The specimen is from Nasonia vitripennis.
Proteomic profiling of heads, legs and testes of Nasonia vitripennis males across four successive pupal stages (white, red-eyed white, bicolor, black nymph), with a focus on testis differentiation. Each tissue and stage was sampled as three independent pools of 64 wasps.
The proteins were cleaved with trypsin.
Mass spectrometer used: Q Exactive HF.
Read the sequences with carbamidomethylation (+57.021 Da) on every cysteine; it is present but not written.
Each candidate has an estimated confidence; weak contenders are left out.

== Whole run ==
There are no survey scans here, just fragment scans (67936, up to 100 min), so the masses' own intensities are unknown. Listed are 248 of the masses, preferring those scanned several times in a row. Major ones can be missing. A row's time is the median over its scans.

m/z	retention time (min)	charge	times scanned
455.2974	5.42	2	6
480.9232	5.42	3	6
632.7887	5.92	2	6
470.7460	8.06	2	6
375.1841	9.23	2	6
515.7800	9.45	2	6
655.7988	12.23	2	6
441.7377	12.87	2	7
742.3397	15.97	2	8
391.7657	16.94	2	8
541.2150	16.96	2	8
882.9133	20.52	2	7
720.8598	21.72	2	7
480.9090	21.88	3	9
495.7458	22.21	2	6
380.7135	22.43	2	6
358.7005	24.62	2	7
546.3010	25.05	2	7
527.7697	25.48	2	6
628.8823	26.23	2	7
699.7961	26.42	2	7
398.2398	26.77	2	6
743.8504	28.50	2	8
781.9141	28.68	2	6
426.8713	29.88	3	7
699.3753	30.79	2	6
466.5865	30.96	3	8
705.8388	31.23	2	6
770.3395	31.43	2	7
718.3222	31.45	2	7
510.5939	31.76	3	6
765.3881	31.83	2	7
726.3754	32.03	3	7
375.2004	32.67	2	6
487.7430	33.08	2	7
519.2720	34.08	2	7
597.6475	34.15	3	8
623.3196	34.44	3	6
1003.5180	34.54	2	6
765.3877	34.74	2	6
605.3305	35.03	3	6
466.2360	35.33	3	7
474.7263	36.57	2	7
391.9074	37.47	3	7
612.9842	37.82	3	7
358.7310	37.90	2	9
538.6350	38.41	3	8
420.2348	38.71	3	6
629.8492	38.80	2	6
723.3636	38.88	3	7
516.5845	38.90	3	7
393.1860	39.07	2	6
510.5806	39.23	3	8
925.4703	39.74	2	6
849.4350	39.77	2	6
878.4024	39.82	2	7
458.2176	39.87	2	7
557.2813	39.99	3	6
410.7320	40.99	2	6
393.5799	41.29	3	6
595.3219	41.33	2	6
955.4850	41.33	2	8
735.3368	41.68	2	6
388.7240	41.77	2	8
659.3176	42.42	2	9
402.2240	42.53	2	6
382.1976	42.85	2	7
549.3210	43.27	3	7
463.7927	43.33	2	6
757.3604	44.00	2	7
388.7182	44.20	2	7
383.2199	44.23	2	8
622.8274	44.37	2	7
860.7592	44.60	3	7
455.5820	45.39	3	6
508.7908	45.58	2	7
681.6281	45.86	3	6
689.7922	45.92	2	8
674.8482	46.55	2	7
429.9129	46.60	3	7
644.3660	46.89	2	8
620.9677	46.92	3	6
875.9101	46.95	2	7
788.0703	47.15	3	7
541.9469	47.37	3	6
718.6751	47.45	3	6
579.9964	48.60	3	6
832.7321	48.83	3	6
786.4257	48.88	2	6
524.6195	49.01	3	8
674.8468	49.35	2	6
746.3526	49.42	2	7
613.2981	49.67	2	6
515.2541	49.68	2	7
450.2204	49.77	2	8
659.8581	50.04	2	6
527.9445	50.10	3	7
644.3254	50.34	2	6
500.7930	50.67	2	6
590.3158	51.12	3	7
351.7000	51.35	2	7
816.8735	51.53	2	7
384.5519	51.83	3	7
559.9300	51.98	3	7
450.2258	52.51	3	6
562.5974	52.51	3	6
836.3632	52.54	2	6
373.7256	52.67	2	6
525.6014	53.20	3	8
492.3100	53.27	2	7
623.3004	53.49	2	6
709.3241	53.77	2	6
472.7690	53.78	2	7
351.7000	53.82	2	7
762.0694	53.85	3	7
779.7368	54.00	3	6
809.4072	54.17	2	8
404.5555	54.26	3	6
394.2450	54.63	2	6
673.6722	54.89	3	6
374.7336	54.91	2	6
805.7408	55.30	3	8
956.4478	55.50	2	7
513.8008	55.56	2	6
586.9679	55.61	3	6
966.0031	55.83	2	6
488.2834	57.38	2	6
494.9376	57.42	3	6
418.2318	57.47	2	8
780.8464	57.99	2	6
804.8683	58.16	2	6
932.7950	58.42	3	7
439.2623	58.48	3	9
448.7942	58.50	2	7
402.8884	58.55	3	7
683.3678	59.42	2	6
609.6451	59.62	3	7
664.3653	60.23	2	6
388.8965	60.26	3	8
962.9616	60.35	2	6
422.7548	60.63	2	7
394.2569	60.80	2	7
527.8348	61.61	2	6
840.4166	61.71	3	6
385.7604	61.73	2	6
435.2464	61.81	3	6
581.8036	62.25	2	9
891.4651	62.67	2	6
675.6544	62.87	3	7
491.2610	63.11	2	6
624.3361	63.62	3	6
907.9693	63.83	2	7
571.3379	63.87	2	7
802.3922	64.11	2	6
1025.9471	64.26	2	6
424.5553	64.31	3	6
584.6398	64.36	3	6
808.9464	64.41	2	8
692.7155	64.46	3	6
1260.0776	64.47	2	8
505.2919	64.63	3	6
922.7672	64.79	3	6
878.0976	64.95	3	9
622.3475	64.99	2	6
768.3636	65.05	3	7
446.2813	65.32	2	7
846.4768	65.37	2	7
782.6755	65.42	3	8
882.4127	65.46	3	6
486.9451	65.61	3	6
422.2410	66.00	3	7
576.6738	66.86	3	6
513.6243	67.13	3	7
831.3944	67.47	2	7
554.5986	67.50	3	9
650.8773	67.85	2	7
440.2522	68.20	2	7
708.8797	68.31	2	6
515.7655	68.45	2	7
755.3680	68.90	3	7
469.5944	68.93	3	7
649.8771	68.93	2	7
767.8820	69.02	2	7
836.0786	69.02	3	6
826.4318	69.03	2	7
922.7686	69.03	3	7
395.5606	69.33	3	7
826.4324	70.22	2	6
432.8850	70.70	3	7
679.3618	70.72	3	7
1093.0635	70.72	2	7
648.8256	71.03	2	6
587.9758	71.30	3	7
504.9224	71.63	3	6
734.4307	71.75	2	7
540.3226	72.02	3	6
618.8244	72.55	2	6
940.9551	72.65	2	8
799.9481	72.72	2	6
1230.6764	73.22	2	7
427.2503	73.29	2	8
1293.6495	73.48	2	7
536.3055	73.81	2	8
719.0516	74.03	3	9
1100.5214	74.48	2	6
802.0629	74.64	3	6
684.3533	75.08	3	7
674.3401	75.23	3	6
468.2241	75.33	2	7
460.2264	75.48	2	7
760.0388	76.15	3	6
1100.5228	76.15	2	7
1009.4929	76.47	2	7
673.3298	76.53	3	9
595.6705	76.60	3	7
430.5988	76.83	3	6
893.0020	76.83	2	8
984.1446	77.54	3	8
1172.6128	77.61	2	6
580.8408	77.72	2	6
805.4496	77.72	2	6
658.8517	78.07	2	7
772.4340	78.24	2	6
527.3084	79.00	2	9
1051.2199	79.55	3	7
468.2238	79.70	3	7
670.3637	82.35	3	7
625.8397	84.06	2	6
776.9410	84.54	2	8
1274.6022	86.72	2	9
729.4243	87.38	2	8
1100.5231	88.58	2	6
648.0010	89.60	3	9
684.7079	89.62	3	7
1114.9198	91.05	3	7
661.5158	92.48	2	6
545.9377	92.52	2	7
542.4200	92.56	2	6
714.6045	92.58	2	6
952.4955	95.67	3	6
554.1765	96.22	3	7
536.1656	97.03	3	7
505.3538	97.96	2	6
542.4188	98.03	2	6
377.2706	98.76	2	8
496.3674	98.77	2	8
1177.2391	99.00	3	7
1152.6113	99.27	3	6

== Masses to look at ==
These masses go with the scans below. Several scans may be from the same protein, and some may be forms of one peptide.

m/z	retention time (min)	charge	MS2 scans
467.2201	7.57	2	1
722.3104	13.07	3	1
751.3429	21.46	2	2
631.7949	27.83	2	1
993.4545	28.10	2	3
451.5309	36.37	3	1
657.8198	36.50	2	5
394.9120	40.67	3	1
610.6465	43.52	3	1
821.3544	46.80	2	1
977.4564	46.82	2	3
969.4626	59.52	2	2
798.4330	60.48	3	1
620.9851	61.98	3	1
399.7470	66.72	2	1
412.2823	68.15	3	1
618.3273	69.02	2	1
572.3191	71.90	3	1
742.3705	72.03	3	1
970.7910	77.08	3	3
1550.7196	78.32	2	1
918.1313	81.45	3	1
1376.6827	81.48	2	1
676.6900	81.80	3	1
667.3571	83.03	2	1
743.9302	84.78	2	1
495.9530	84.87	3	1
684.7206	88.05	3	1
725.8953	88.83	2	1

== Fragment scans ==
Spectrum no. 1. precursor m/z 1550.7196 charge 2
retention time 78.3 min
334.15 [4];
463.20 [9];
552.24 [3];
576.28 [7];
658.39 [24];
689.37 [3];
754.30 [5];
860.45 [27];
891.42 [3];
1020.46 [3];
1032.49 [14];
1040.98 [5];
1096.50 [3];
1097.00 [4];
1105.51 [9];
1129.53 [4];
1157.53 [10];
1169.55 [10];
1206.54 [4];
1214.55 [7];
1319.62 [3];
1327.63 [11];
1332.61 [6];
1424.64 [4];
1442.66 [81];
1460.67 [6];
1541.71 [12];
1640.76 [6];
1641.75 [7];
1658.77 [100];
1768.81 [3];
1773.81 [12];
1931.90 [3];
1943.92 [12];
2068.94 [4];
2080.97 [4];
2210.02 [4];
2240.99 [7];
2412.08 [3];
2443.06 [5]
Putative IDs:
1) FWEIISDEHGIDPTGAYHGDSDLQLER	99%
Protein: a variant or close relative of Tubulin beta chain (100114292, A0A7M7G7H9)
Peaks accounted for:
658.39	y5
860.45	y7
1032.49	y9
1169.55	y10
1332.61	y11
1460.67	y13
1658.77	y15
1773.81	y16
1943.92	y18
2080.97	y19
1040.98	y19^2
2210.02	y20
1105.51	y20^2
2412.08	y22
1206.54	y22^2
1319.62	y24^2
334.15	b2
463.20	b3
576.28	b4
689.37	b5
891.42	b7
1020.46	b8
1157.53	b9
1214.55	b10
1327.63	b11
1442.66	b12
1640.76	b14
1768.81	b16
1931.90	b17
2068.94	b18
2240.99	b20
2443.06	b22
1641.75	y15-NH3
1096.50	y20-H2O^2
1097.00	y20-NH3^2
1424.64	b12-H2O
1129.53	a9
1541.71	precursor-H2O^2

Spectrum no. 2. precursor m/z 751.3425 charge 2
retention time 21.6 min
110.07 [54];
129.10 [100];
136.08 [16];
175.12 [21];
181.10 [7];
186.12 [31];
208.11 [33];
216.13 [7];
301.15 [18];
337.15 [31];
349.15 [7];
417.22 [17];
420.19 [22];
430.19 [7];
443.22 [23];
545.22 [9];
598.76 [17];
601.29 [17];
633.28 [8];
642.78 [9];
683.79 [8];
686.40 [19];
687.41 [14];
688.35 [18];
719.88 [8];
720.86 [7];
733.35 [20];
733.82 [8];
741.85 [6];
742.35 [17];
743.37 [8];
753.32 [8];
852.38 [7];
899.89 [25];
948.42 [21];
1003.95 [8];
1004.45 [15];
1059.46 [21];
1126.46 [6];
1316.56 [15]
Putative IDs:
1) GKDEDENLSAHSTV	99%
Protein: Dehydrogenase/reductase SDR family member 11 (A0A7M7GDM6)
Peaks accounted for:
443.22	y4
601.29	y6
1316.56	y12
186.12	b2
301.15	b3
430.19	b4
545.22	b5
1059.46	b10
598.76	b11^2
633.28	b12-H2O^2
683.79	b13-H2O^2
110.07	immonium H

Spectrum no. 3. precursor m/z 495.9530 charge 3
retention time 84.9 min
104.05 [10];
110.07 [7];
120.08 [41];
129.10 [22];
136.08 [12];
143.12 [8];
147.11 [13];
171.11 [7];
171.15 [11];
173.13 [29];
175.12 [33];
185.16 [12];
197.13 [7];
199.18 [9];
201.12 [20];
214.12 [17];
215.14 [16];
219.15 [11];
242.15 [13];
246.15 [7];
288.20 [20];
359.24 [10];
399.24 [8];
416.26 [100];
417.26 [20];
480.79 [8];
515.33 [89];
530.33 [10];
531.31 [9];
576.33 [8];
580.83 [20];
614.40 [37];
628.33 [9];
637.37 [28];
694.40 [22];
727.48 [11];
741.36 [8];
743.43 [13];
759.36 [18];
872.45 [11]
Putative IDs:
1) SLIQEGMIVVGLAR	99%
Protein: Dehydrogenase/reductase SDR family member 11 (A0A7M7GDM6)
Peaks accounted for:
175.12	y1
246.15	y2
359.24	y3
416.26	y4
515.33	y5
614.40	y6
727.48	y7
201.12	b2
628.33	b6
759.36	b7
872.45	b8
741.36	b7-H2O
173.13	a2
143.12	internal GL-CO
171.11	internal GL
242.15	internal IQ
104.05	immonium M

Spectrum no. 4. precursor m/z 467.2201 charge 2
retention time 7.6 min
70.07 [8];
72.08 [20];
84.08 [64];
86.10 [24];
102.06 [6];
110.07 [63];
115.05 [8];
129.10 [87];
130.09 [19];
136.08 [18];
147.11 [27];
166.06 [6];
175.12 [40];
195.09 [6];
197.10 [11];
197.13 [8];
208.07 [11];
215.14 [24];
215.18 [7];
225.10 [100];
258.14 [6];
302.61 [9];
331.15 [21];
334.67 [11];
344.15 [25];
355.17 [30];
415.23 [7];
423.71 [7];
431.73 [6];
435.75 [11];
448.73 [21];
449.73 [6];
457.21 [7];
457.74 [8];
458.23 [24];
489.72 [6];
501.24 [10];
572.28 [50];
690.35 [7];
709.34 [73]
Putative IDs:
1) SHHAYYR	98%
Protein: USP domain-containing protein (A0A7M7HDK5)
Peaks accounted for:
175.12	y1
501.24	y3
572.28	y4
709.34	y5
355.17	y5^2
423.71	y6^2
225.10	b2
344.15	b3-H2O
197.10	a2
110.07	immonium H
136.08	immonium Y

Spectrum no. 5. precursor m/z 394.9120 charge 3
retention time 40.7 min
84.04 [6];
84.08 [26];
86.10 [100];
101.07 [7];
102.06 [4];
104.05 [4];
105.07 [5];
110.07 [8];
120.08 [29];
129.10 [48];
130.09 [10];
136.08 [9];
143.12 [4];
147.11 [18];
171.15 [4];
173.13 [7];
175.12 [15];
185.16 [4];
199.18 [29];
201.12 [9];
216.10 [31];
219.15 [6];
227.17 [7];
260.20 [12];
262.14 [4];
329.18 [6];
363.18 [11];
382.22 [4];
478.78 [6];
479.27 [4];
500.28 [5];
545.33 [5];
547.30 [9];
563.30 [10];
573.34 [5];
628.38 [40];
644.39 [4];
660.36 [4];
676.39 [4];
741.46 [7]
Putative IDs:
1) LLSQIPLRDK	99%
Protein: USP domain-containing protein (A0A7M7HDK5)
Peaks accounted for:
147.11	y1
262.14	y2
628.38	y5
741.46	y6
478.78	y8^2
227.17	b2
129.10	y1-H2O
130.09	y1-NH3
199.18	a2
173.13	internal LS-CO
201.12	internal LS
216.10	internal SQ
329.18	internal LSQ
84.04	immonium Q-NH3
84.08	immonium K-NH3
86.10	immonium L/I
101.07	immonium Q

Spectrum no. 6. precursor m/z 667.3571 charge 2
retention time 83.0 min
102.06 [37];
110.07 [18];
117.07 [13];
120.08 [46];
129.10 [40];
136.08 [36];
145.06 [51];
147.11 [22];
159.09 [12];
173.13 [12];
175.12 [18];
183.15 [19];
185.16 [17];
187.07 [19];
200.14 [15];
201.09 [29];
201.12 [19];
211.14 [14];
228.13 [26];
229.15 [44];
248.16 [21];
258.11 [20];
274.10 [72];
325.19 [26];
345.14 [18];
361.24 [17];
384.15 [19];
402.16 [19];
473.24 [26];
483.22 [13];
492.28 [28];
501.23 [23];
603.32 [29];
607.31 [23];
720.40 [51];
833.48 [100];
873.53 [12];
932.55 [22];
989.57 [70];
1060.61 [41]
Putative IDs:
1) SGEAGVILDMLTK	99%
Protein: USP domain-containing protein (A0A7M7HDK5)
Peaks accounted for:
147.11	y1
248.16	y2
361.24	y3
492.28	y4
607.31	y5
720.40	y6
833.48	y7
932.55	y8
989.57	y9
1060.61	y10
145.06	b2
274.10	b3
345.14	b4
402.16	b5
501.23	b6
129.10	y1-H2O
384.15	b5-H2O
483.22	b6-H2O
117.07	a2
473.24	a6
187.07	internal GE
201.09	internal EA
228.13	internal AGV
258.11	internal GEA
102.06	immonium E

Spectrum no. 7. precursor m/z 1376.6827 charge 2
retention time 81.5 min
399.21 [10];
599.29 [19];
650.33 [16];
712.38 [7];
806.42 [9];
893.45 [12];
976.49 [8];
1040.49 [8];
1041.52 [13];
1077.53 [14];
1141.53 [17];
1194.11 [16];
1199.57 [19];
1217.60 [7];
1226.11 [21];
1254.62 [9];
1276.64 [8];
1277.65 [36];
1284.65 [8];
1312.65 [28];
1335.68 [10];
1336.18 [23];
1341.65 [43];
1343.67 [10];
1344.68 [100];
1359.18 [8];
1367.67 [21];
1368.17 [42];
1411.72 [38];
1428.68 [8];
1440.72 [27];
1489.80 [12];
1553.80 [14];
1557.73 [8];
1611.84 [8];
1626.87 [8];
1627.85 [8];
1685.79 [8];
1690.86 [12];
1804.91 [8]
Putative IDs:
1) LSTPTYGDLNHLVSLTM(ox)SGVTTCLR	99%
Protein: a variant or close relative of Tubulin beta chain (100114292, A0A7M7G7H9)
Peaks accounted for:
650.33	y5
806.42	y7
893.45	y8
1040.49	y9
1141.53	y10
1254.62	y11
1341.65	y12
1440.72	y13
1553.80	y14
1690.86	y15
1804.91	y16
1226.11	y22^2
1276.64	y23^2
1199.57	b11
1312.65	b12
1411.72	b13
1611.84	b15
976.49	y9-CH4SO
1077.53	y10-CH4SO
1277.65	y12-CH4SO
1489.80	y14-CH4SO
1626.87	y15-CH4SO
1194.11	y22-CH4SO^2
1284.65	a12
1344.68	precursor-CH4SO^2
1367.67	precursor-H2O^2
1368.17	precursor-NH3^2

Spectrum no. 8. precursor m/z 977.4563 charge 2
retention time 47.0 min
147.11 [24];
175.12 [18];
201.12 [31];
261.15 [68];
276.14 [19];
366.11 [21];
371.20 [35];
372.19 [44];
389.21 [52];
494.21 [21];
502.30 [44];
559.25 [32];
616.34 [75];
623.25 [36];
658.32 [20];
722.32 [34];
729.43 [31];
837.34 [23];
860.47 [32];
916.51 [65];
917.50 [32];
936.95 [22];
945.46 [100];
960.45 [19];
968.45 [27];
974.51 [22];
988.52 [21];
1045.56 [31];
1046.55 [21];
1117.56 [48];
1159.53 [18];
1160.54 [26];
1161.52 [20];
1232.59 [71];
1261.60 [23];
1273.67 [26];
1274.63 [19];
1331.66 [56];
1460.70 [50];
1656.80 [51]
Putative IDs:
1) M(ox)SMKEVDEQMLNIQNK	60%
2) MSM(ox)KEVDEQMLNIQNK	40%
These differ only in where the modification sits.
Protein: Tubulin beta chain (100114292, A0A7M7G7H9)
Fragments explained for the first candidate:
147.11	y1
261.15	y2
389.21	y3
502.30	y4
616.34	y5
729.43	y6
860.47	y7
988.52	y8
1117.56	y9
1232.59	y10
1331.66	y11
1460.70	y12
366.11	b3
494.21	b4
623.25	b5
722.32	b6
837.34	b7
371.20	y3-H2O
372.19	y3-NH3
658.32	b6-CH4SO
945.46	precursor-CH4SO^2
968.45	precursor-H2O^2

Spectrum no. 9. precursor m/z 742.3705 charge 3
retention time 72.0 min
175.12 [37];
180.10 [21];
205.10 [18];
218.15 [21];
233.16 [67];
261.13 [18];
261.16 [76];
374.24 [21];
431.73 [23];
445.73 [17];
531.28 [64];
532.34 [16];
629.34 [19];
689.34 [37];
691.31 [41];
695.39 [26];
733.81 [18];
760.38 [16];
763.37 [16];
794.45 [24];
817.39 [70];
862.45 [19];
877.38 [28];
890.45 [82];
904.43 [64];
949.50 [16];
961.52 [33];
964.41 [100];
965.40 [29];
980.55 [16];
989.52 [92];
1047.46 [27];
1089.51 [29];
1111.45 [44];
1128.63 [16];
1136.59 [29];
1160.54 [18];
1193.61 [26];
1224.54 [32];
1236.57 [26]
Putative IDs:
1) LFRPDNFVFGQSGAGNNWAK	50%
2) IFRPDNFVFGQSGAGNNWAK	50%
The I/L forms fit the peaks equally well.
Protein: Tubulin beta chain (100114292, A0A7M7G7H9)
Fragments explained for the first candidate:
218.15	y2
689.34	y6
760.38	y7
817.39	y8
904.43	y9
1089.51	y11
1236.57	y12
261.16	b2
629.34	b5
890.45	b7
445.73	b7^2
989.52	b8
1136.59	b9
1193.61	b10
233.16	a2
862.45	a7
961.52	a8
205.10	internal FG
Likely interfering peptide: LFLM(ox)SWCPDTAK (2+, m/z 742.85): b3 374.24, y5 531.28, y6 691.31, y8 964.41, y9 1111.45, y10 1224.54

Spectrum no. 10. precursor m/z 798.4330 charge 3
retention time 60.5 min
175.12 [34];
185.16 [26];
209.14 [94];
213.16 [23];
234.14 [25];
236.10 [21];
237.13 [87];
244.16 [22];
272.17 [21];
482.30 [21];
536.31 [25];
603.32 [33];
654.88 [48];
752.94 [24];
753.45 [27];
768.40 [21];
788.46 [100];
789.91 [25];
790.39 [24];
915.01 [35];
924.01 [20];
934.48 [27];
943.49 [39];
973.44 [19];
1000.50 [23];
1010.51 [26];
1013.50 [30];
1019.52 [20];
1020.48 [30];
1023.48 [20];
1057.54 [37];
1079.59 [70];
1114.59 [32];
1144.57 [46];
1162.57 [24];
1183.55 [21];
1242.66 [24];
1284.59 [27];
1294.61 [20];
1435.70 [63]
Putative IDs: unassigned

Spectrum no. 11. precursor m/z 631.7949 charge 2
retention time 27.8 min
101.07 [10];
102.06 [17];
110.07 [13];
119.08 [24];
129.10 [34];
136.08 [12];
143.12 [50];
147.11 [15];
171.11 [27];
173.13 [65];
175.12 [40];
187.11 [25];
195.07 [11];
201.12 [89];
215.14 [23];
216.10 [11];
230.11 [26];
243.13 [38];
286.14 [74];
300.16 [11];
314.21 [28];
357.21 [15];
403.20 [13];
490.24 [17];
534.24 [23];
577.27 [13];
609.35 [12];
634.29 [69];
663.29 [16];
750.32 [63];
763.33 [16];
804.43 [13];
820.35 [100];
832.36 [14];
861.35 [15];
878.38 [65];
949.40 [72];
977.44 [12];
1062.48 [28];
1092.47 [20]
Putative IDs:
1) GIDVQSEACQR	99%
Protein: USP domain-containing protein (A0A7M7HDK5)
Peaks accounted for:
175.12	y1
534.24	y4
663.29	y5
750.32	y6
878.38	y7
977.44	y8
1092.47	y9
171.11	b2
286.14	b3
861.35	y7-NH3
143.12	a2
101.07	immonium Q
102.06	immonium E
Likely interfering peptide: SLLEGEGSSGGGGR (2+, m/z 631.80): b2 201.12, b3 314.21, y5 403.20, y6 490.24, y7 577.27, y8 634.29, y9 763.33, y10 820.35, y11 949.40, y12 1062.48

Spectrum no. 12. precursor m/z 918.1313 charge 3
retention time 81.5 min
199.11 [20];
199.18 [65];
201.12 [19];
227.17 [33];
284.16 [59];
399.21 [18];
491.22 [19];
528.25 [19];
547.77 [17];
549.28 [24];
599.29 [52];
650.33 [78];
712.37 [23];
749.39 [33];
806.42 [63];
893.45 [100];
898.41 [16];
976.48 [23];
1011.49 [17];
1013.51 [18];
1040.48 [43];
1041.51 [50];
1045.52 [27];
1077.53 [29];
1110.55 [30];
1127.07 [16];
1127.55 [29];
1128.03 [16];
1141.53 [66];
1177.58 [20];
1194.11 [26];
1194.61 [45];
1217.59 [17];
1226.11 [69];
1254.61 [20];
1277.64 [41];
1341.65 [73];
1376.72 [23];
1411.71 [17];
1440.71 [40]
The same neutral mass as scan 7, at another charge and at about the same time. Shared peaks include scan 7's y7, y8, y9, y10, y11, y12, y13 and y22^2.
Putative IDs:
1) LSTPTYGDLNHLVSLTM(ox)SGVTTCLR	90%
Protein: a variant or close relative of Tubulin beta chain (100114292, A0A7M7G7H9)
Peaks accounted for:
549.28	y4
650.33	y5
749.39	y6
806.42	y7
893.45	y8
1040.48	y9
1141.53	y10
1254.61	y11
1341.65	y12
1440.71	y13
1045.52	y19^2
1177.58	y21^2
1226.11	y22^2
201.12	b2
1411.71	b13
976.48	y9-CH4SO
1077.53	y10-CH4SO
1376.72	y13-CH4SO
1217.59	y22-NH3^2
284.16	b3-H2O
199.11	internal TP

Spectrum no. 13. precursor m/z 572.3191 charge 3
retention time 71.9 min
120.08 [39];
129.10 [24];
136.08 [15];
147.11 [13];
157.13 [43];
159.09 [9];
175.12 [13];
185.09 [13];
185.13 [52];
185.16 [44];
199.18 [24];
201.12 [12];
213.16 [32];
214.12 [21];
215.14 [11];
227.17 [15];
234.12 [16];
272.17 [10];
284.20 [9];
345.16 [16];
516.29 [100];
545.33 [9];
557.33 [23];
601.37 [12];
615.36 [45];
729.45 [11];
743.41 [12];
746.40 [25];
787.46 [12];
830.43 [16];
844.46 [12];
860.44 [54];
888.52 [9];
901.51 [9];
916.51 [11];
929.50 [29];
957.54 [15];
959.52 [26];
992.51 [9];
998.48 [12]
Putative IDs: unassigned

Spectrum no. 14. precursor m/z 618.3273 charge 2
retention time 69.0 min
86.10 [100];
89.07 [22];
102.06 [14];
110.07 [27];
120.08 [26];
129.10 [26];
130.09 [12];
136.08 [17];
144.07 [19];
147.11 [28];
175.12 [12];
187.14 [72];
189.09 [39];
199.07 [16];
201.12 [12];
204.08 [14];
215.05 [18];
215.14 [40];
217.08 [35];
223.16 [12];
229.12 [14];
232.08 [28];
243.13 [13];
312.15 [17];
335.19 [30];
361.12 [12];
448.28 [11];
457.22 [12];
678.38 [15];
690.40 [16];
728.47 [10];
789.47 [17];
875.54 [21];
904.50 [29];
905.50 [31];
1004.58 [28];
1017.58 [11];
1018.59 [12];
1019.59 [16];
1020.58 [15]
Putative IDs:
1) ACEFQLNLIK	90%
Protein: USP domain-containing protein (A0A7M7HDK5)
Peaks accounted for:
147.11	y1
728.47	y6
875.54	y7
1004.58	y8
232.08	b2
361.12	b3
129.10	y1-H2O
130.09	y1-NH3
204.08	a2
86.10	immonium L/I
102.06	immonium E
120.08	immonium F
Likely interfering peptide: DTLDVELITSK (2+, m/z 617.33): b2 217.08, y3 335.19, y4 448.28, y6 690.40, y7 789.47, y8 904.50, y9 1017.58

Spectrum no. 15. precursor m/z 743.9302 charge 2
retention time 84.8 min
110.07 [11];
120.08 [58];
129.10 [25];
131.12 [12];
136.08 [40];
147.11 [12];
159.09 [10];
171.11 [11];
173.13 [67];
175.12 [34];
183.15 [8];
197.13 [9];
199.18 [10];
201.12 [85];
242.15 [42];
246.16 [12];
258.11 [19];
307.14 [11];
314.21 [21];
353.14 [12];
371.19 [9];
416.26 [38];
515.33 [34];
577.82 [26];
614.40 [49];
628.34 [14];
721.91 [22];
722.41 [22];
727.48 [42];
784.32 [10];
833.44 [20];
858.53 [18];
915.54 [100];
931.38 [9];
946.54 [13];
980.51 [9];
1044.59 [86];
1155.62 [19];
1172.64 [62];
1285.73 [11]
Putative IDs:
1) SLIQEGMIVVGLAR as its M+1 isotope	99%
Protein: Dehydrogenase/reductase SDR family member 11 (A0A7M7GDM6)
Peaks accounted for:
175.12	y1
246.16	y2
416.26	y4
515.33	y5
614.40	y6
727.48	y7
858.53	y8
915.54	y9
1044.59	y10
1172.64	y11
1285.73	y12
201.12	b2
314.21	b3
1155.62	y11-NH3
577.82	y11-H2O^2
173.13	a2
171.11	internal GL
242.15	internal IQ
258.11	internal QE
371.19	internal IQE

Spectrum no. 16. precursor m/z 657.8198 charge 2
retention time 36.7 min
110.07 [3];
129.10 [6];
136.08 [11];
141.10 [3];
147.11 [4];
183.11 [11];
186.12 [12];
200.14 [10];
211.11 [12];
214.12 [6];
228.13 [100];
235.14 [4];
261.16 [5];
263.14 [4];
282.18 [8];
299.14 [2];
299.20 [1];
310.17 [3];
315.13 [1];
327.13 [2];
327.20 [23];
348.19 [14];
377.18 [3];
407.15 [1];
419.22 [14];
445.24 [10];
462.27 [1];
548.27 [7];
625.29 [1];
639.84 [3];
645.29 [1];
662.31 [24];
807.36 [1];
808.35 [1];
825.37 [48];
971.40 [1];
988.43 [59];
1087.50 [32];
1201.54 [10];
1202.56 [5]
Putative IDs:
1) INVYYNEASGGK	99%
Protein: a variant or close relative of Tubulin beta chain (100114292, A0A7M7G7H9)
Peaks accounted for:
147.11	y1
261.16	y3
348.19	y4
419.22	y5
548.27	y6
662.31	y7
825.37	y8
988.43	y9
1087.50	y10
1201.54	y11
228.13	b2
327.20	b3
129.10	y1-H2O
186.12	y2-H2O
807.36	y8-H2O
808.35	y8-NH3
971.40	y9-NH3
211.11	b2-NH3
310.17	b3-NH3
200.14	a2
299.20	a3
214.12	internal NV
235.14	internal VY-CO
263.14	internal VY
299.14	internal YY-CO
315.13	internal NEA
327.13	internal YY
377.18	internal NVY
407.15	internal YNE
136.08	immonium Y

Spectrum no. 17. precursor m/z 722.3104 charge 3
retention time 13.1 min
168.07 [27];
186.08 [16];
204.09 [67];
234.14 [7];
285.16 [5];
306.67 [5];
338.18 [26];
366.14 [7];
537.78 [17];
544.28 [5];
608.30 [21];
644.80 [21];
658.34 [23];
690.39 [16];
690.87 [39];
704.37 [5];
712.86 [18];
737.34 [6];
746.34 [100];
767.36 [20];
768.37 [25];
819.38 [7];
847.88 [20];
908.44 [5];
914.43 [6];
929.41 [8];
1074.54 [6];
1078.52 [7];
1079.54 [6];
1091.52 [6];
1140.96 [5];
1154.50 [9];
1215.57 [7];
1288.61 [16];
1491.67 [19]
Putative IDs: no reliable match

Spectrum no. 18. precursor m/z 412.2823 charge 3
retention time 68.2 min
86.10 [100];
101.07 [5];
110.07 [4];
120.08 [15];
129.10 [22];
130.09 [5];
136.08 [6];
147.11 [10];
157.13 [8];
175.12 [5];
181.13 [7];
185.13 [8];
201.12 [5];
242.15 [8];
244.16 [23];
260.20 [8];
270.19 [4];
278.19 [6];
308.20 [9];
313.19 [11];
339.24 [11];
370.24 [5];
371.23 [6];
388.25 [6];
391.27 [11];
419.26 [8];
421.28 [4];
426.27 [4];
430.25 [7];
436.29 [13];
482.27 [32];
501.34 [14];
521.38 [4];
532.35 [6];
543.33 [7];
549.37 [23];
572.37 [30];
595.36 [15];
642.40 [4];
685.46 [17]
Putative IDs:
1) KLPPILAIQLK as its M+1 isotope	99%
Protein: USP domain-containing protein (A0A7M7HDK5)
Peaks accounted for:
147.11	y1
260.20	y2
388.25	y3
501.34	y4
572.37	y5
685.46	y6
339.24	b3
436.29	b4
549.37	b5
129.10	y1-H2O
130.09	y1-NH3
370.24	y3-H2O
371.23	y3-NH3
419.26	b4-NH3
532.35	b5-NH3
521.38	a5
157.13	internal LA-CO
185.13	internal LA
242.15	internal IQ
308.20	internal LPP
313.19	internal AIQ
426.27	internal LAIQ
86.10	immonium L/I
101.07	immonium Q

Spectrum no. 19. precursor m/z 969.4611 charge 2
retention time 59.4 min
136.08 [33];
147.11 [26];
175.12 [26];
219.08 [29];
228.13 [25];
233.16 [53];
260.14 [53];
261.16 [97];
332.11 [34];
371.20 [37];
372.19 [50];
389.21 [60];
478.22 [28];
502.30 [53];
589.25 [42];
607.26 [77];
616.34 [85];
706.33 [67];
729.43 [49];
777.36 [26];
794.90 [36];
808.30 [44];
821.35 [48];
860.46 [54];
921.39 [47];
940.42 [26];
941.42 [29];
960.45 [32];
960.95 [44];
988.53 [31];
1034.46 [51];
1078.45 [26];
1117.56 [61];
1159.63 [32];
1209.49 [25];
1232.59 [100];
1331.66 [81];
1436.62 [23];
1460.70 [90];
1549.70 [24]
Putative IDs:
1) MSMKEVDEQMLNIQNK	99%
Protein: Tubulin beta chain (100114292, A0A7M7G7H9)
Peaks accounted for:
147.11	y1
261.16	y2
389.21	y3
502.30	y4
616.34	y5
729.43	y6
860.46	y7
1117.56	y9
1232.59	y10
1331.66	y11
1460.70	y12
794.90	y13^2
219.08	b2
478.22	b4
607.26	b5
706.33	b6
821.35	b7
1078.45	b9
1209.49	b10
1436.62	b12
1549.70	b13
371.20	y3-H2O
372.19	y3-NH3
332.11	b3-H2O
589.25	b5-H2O
960.45	precursor-H2O^2
960.95	precursor-NH3^2
228.13	internal LN
260.14	internal MK

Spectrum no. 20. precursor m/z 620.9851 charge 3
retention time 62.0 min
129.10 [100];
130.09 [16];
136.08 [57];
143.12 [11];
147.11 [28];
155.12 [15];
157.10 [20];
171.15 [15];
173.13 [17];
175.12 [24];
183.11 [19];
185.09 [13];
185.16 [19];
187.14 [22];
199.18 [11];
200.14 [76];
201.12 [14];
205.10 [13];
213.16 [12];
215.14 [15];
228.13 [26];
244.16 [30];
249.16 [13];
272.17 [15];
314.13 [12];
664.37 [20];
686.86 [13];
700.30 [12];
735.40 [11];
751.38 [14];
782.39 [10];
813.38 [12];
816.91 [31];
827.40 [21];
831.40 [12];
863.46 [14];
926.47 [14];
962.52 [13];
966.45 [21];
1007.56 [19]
Putative IDs: none found

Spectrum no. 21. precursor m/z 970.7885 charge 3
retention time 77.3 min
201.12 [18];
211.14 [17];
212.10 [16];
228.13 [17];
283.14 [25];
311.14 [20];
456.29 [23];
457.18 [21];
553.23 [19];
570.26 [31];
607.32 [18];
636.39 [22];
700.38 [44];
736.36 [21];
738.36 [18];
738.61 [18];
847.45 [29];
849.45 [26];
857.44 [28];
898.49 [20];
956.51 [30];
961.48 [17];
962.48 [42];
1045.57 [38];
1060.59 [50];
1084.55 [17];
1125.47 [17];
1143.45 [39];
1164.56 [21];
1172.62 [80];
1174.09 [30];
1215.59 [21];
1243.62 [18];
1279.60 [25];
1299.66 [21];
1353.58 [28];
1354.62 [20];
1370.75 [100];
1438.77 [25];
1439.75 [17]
Putative IDs: no confident match
Some peaks fit a peptide that may have been co-isolated: EVVCHGMNSEPIYIDTTDFPM(ox)PAIR (3+, m/z 970.11): y4 456.29, y6 700.38, y7 847.45, y8 962.48, b10 1143.45, y10 1164.56, y11 1279.60, b12 1353.58

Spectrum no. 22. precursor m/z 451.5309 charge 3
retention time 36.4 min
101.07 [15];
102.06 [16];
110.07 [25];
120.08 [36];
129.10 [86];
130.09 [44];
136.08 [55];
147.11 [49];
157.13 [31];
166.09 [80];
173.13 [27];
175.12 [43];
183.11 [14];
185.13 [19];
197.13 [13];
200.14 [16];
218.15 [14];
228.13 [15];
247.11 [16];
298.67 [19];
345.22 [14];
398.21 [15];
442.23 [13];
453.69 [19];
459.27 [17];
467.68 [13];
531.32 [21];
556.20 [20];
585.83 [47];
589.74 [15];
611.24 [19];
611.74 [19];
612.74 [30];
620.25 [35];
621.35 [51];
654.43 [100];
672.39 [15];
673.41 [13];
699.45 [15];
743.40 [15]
Putative IDs: unidentified

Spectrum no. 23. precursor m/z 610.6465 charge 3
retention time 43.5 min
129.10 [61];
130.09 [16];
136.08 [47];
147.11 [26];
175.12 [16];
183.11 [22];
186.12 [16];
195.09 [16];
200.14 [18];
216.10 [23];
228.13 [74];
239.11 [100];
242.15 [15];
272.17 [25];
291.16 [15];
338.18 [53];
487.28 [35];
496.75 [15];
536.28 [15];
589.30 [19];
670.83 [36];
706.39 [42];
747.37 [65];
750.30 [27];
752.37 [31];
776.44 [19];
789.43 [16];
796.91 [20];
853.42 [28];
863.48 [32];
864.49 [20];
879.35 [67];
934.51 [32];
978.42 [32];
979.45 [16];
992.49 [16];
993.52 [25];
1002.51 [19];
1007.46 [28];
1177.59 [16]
Against scan 16, this peptide measures about 515.29 Da heavier. The peaks in common include scan 16's b2. Shifted by that mass: that scan's y3 to 776.44 (y7 here), y4 to 863.48 (y8 here), y5 to 934.51 (y9 here), y7 to 1177.59 (y11 here).
Putative IDs:
1) INVYYNEASGGKYVPR	99%
Protein: a variant or close relative of Tubulin beta chain (100114292, A0A7M7G7H9)
Peaks accounted for:
175.12	y1
272.17	y2
186.12	y3^2
776.44	y7
863.48	y8
934.51	y9
1177.59	y11
589.30	y11^2
670.83	y12^2
752.37	y13^2
228.13	b2
200.14	a2
216.10	internal ASG
136.08	immonium Y

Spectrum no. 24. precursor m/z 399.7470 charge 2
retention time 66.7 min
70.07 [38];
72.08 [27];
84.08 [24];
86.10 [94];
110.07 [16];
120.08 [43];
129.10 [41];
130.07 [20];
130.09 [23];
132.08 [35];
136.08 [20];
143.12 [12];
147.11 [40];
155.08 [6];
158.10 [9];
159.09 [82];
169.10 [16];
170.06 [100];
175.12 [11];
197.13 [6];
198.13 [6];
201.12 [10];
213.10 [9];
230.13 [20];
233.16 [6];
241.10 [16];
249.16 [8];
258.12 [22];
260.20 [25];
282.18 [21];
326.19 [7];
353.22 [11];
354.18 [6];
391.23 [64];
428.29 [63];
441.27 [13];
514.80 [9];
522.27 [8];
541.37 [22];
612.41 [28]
Putative IDs:
1) WALPALK	99%
Protein: USP domain-containing protein (A0A7M7HDK5)
Peaks accounted for:
147.11	y1
260.20	y2
428.29	y4
541.37	y5
612.41	y6
258.12	b2
129.10	y1-H2O
130.09	y1-NH3
230.13	a2
391.23	precursor-NH3^2
169.10	internal PA
282.18	internal ALP
353.22	internal ALPA
70.07	immonium P
84.08	immonium K-NH3
86.10	immonium L/I
159.09	immonium W

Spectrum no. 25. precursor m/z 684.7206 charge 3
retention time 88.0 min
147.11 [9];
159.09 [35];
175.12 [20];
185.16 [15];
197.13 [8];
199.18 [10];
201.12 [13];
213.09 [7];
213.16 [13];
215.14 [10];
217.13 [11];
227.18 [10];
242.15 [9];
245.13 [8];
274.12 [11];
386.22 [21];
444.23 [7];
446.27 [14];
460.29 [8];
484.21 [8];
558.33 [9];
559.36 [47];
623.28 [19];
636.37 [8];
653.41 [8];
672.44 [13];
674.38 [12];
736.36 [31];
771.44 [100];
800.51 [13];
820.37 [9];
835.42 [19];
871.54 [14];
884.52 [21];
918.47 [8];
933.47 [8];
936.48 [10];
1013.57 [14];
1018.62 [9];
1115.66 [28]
Putative IDs:
1) QLLVQALSWELPDVATIR	99%
Protein: USP domain-containing protein (A0A7M7HDK5)
Peaks accounted for:
175.12	y1
460.29	y4
559.36	y5
674.38	y6
771.44	y7
386.22	y7^2
884.52	y8
1013.57	y9
242.15	b2
653.41	b6
636.37	b6-NH3
185.16	internal LV-CO
197.13	internal TI-H2O
199.18	internal LL-CO
201.12	internal LS
213.09	internal PD
213.16	internal LV
215.14	internal TI
227.18	internal LL
274.12	internal SW
159.09	immonium W

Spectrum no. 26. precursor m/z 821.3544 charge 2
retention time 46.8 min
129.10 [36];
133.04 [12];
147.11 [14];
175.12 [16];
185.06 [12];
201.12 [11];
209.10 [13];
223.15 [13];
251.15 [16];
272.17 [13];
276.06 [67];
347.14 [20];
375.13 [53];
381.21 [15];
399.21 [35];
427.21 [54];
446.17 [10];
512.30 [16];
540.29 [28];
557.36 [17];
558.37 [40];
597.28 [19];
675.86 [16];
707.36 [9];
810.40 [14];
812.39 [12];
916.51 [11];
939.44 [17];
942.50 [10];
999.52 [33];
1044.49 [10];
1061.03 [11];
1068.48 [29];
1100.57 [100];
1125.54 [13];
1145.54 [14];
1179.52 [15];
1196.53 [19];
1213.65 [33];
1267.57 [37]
Putative IDs:
1) CDVAQEENVTDSFK	99%
Protein: Dehydrogenase/reductase SDR family member 11 (A0A7M7GDM6)
Peaks accounted for:
147.11	y1
381.21	y3
597.28	y5
810.40	y7
939.44	y8
1068.48	y9
1196.53	y10
1267.57	y11
276.06	b2
375.13	b3
446.17	b4
129.10	y1-H2O
1179.52	y10-NH3
133.04	a1
347.14	a3
Likely interfering peptide: AFAHITGGGLTENVPR (2+, m/z 820.43): y1 175.12, y2 272.17, b4 427.21, b5 540.29, y9 942.50, y10 999.52, y11 1100.57, y12 1213.65

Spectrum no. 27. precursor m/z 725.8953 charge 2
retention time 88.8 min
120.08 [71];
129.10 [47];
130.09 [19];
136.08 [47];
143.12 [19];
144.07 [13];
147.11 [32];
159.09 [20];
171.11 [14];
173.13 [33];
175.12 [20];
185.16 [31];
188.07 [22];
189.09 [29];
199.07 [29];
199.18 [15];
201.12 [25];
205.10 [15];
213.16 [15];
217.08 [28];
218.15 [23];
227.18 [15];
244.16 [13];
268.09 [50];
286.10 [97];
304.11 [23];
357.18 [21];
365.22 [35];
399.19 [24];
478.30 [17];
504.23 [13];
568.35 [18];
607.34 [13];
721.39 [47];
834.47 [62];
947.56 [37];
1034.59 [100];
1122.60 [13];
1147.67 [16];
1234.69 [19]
Putative IDs:
1) DTSLSLLNELFAK	99%
Protein: E3 ubiquitin-protein ligase CHIP (100120659, A0A7M7GFA2)
Peaks accounted for:
147.11	y1
218.15	y2
365.22	y3
478.30	y4
607.34	y5
721.39	y6
834.47	y7
947.56	y8
1034.59	y9
1147.67	y10
1234.69	y11
217.08	b2
304.11	b3
504.23	b5
129.10	y1-H2O
130.09	y1-NH3
201.12	y2-NH3
199.07	b2-H2O
286.10	b3-H2O
399.19	b4-H2O
189.09	a2
199.18	internal LL-CO
227.18	internal LL
357.18	internal LNE
120.08	immonium F

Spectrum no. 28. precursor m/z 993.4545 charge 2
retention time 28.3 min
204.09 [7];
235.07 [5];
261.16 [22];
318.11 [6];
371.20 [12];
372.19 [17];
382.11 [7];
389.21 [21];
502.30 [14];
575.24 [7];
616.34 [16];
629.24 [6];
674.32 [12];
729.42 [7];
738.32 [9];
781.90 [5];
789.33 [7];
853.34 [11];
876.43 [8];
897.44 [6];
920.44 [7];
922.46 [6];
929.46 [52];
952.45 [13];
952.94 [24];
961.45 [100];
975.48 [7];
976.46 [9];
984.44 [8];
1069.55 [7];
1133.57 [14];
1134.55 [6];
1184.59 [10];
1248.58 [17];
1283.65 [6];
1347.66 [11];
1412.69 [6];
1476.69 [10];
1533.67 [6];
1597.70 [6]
Putative IDs:
1) MSM(diox)KEVDEQM(ox)LNIQNK	50%
2) M(diox)SMKEVDEQM(ox)LNIQNK	40%
These differ only in where the modification sits.
Protein: Tubulin beta chain (100114292, A0A7M7G7H9)
Fragments explained for the first candidate:
261.16	y2
389.21	y3
502.30	y4
616.34	y5
729.42	y6
1133.57	y9
1248.58	y10
1347.66	y11
1476.69	y12
382.11	b3
738.32	b6
853.34	b7
629.24	b10^2
1597.70	b13
371.20	y3-H2O
372.19	y3-NH3
1069.55	y9-CH4SO
1184.59	y10-CH4SO
1283.65	y11-CH4SO
961.45	precursor-CH4SO^2
984.44	precursor-H2O^2

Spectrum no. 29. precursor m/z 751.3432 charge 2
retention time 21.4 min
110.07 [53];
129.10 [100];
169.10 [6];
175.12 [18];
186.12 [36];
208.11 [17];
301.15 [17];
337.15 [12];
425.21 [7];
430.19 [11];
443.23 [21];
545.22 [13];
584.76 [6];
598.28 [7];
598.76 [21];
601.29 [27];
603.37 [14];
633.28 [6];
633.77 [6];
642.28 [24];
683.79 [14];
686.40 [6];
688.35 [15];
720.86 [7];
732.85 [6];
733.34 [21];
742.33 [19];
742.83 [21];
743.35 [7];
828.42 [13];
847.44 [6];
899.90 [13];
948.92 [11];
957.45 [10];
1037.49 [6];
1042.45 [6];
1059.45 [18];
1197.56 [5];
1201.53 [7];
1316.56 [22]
Same precursor as scan 2 and at about the same time. Shared peaks include that scan's b3, b4, b5, b10, b11^2, y4, y6 and y12.
Putative IDs:
1) GKDEDENLSAHSTV	99%
Protein: Dehydrogenase/reductase SDR family member 11 (A0A7M7GDM6)
Peaks accounted for:
443.23	y4
601.29	y6
828.42	y8
957.45	y9
1201.53	y11
1316.56	y12
186.12	b2
301.15	b3
430.19	b4
545.22	b5
1059.45	b10
598.76	b11^2
642.28	b12^2
425.21	y4-H2O
169.10	b2-NH3
633.28	b12-H2O^2
633.77	b12-NH3^2
683.79	b13-H2O^2
742.33	precursor-H2O^2
742.83	precursor-NH3^2
110.07	immonium H

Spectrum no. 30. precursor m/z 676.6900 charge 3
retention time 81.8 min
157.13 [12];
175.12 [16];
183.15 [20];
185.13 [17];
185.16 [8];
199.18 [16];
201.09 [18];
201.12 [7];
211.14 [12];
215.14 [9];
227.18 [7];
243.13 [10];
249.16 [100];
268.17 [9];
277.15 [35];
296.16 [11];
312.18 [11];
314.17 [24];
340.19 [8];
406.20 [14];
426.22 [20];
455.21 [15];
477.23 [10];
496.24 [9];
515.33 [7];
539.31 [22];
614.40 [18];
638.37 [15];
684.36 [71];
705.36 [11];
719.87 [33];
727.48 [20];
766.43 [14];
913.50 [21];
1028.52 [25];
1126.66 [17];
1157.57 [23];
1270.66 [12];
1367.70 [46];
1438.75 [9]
Putative IDs:
1) YLEAIAPLEDFQVLNHR	99%
Protein: Ubiquitin-like domain-containing CTD phosphatase 1 (100114521, A0A7M7GI27)
Peaks accounted for:
175.12	y1
312.18	y2
426.22	y3
539.31	y4
638.37	y5
766.43	y6
913.50	y7
1028.52	y8
1157.57	y9
1270.66	y10
1367.70	y11
684.36	y11^2
1438.75	y12
719.87	y12^2
277.15	b2
406.20	b3
477.23	b4
249.16	a2
157.13	internal AI-CO
183.15	internal PL-CO
185.13	internal AI
201.09	internal EA
211.14	internal PL
215.14	internal LE-CO
243.13	internal LE
296.16	internal LEA-H2O
314.17	internal LEA
340.19	internal PLE
455.21	internal PLED
Likely interfering peptide: LLDNGLIVVGLAR (2+, m/z 676.92): b2 227.18, y5 515.33, y6 614.40, y7 727.48, y11 1126.66

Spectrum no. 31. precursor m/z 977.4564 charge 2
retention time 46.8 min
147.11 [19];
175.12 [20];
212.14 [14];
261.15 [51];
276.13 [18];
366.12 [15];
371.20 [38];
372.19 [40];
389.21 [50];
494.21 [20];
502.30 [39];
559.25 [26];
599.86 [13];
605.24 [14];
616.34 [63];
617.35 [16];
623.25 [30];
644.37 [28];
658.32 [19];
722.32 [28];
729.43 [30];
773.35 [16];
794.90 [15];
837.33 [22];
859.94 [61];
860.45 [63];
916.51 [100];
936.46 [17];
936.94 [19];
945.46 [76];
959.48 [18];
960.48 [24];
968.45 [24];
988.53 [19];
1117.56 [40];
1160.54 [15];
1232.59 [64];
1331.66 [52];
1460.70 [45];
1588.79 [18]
Against scan 19, this peptide measures about 15.99 Da heavier. The peaks in common include scan 19's y5, y6, y7, y9, y10, y11, y12 and y13^2. Moved by the same mass: that scan's b4 to 494.21, b5 to 623.25, b6 to 722.32, b7 to 837.33.
Putative IDs:
1) M(ox)SMKEVDEQMLNIQNK	55%
2) MSM(ox)KEVDEQMLNIQNK	45%
These differ only in where the modification sits.
Protein: Tubulin beta chain (100114292, A0A7M7G7H9)
Fragments explained for the first candidate:
147.11	y1
261.15	y2
389.21	y3
502.30	y4
616.34	y5
729.43	y6
860.45	y7
988.53	y8
1117.56	y9
1232.59	y10
1331.66	y11
1460.70	y12
1588.79	y13
794.90	y13^2
366.12	b3
494.21	b4
623.25	b5
722.32	b6
837.33	b7
371.20	y3-H2O
372.19	y3-NH3
559.25	b5-CH4SO
605.24	b5-H2O
658.32	b6-CH4SO
773.35	b7-CH4SO
945.46	precursor-CH4SO^2
968.45	precursor-H2O^2

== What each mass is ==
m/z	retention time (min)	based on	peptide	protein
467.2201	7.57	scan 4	SHHAYYR	USP domain-containing protein (A0A7M7HDK5)
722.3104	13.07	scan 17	not assigned	-
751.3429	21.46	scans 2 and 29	GKDEDENLSAHSTV	Dehydrogenase/reductase SDR family member 11 (A0A7M7GDM6)
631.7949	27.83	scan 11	GIDVQSEACQR	USP domain-containing protein (A0A7M7HDK5)
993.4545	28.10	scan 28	MSM(diox)KEVDEQM(ox)LNIQNK (site uncertain)	Tubulin beta chain (A0A7M7G7H9)
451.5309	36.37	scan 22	not assigned	-
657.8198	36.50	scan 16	INVYYNEASGGK	a variant or close relative of Tubulin beta chain (A0A7M7G7H9)
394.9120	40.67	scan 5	LLSQIPLRDK	USP domain-containing protein (A0A7M7HDK5)
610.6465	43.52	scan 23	INVYYNEASGGKYVPR	a variant or close relative of Tubulin beta chain (A0A7M7G7H9)
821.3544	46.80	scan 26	CDVAQEENVTDSFK	Dehydrogenase/reductase SDR family member 11 (A0A7M7GDM6)
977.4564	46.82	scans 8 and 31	M(ox)SMKEVDEQMLNIQNK (site uncertain)	Tubulin beta chain (A0A7M7G7H9)
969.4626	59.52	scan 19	MSMKEVDEQMLNIQNK	Tubulin beta chain (A0A7M7G7H9)
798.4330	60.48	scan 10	not assigned	-
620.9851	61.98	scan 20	not assigned	-
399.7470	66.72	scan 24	WALPALK	USP domain-containing protein (A0A7M7HDK5)
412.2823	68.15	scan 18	KLPPILAIQLK as its M+1 isotope	USP domain-containing protein (A0A7M7HDK5)
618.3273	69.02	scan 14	ACEFQLNLIK	USP domain-containing protein (A0A7M7HDK5)
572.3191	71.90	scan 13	not assigned	-
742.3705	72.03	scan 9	LFRPDNFVFGQSGAGNNWAK (I or L uncertain)	Tubulin beta chain (A0A7M7G7H9)
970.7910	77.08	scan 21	not assigned	-
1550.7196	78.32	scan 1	FWEIISDEHGIDPTGAYHGDSDLQLER	a variant or close relative of Tubulin beta chain (A0A7M7G7H9)
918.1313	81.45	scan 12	LSTPTYGDLNHLVSLTM(ox)SGVTTCLR	a variant or close relative of Tubulin beta chain (A0A7M7G7H9)
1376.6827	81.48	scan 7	LSTPTYGDLNHLVSLTM(ox)SGVTTCLR	a variant or close relative of Tubulin beta chain (A0A7M7G7H9)
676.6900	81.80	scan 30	YLEAIAPLEDFQVLNHR	Ubiquitin-like domain-containing CTD phosphatase 1 (A0A7M7GI27)
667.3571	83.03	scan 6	SGEAGVILDMLTK	USP domain-containing protein (A0A7M7HDK5)
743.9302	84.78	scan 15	SLIQEGMIVVGLAR as its M+1 isotope	Dehydrogenase/reductase SDR family member 11 (A0A7M7GDM6)
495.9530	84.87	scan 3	SLIQEGMIVVGLAR	Dehydrogenase/reductase SDR family member 11 (A0A7M7GDM6)
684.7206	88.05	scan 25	QLLVQALSWELPDVATIR	USP domain-containing protein (A0A7M7HDK5)
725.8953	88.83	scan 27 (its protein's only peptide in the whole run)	DTSLSLLNELFAK	E3 ubiquitin-protein ligase CHIP (A0A7M7GFA2) (rests on one peptide)

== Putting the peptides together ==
- Scans 1, 7, 8, 9, 12, 16, 19, 23, 28 and 31: 6 peptides of Tubulin beta chain (100114292, A0A7M7G7H9) or of its close relatives.
- Scans 2, 3, 15, 26 and 29: 3 peptides of Dehydrogenase/reductase SDR family member 11 (A0A7M7GDM6). These scans cover residues 25-38, 61-74 and 250-263 of its 263 residues.
- Scans 4, 5, 6, 11, 14, 18, 24 and 25: 8 peptides of USP domain-containing protein (A0A7M7HDK5). These scans cover residues 112-122, 570-576, 597-603, 962-971, 1131-1153, 1259-1276 and 1824-1834 of its 2606 residues.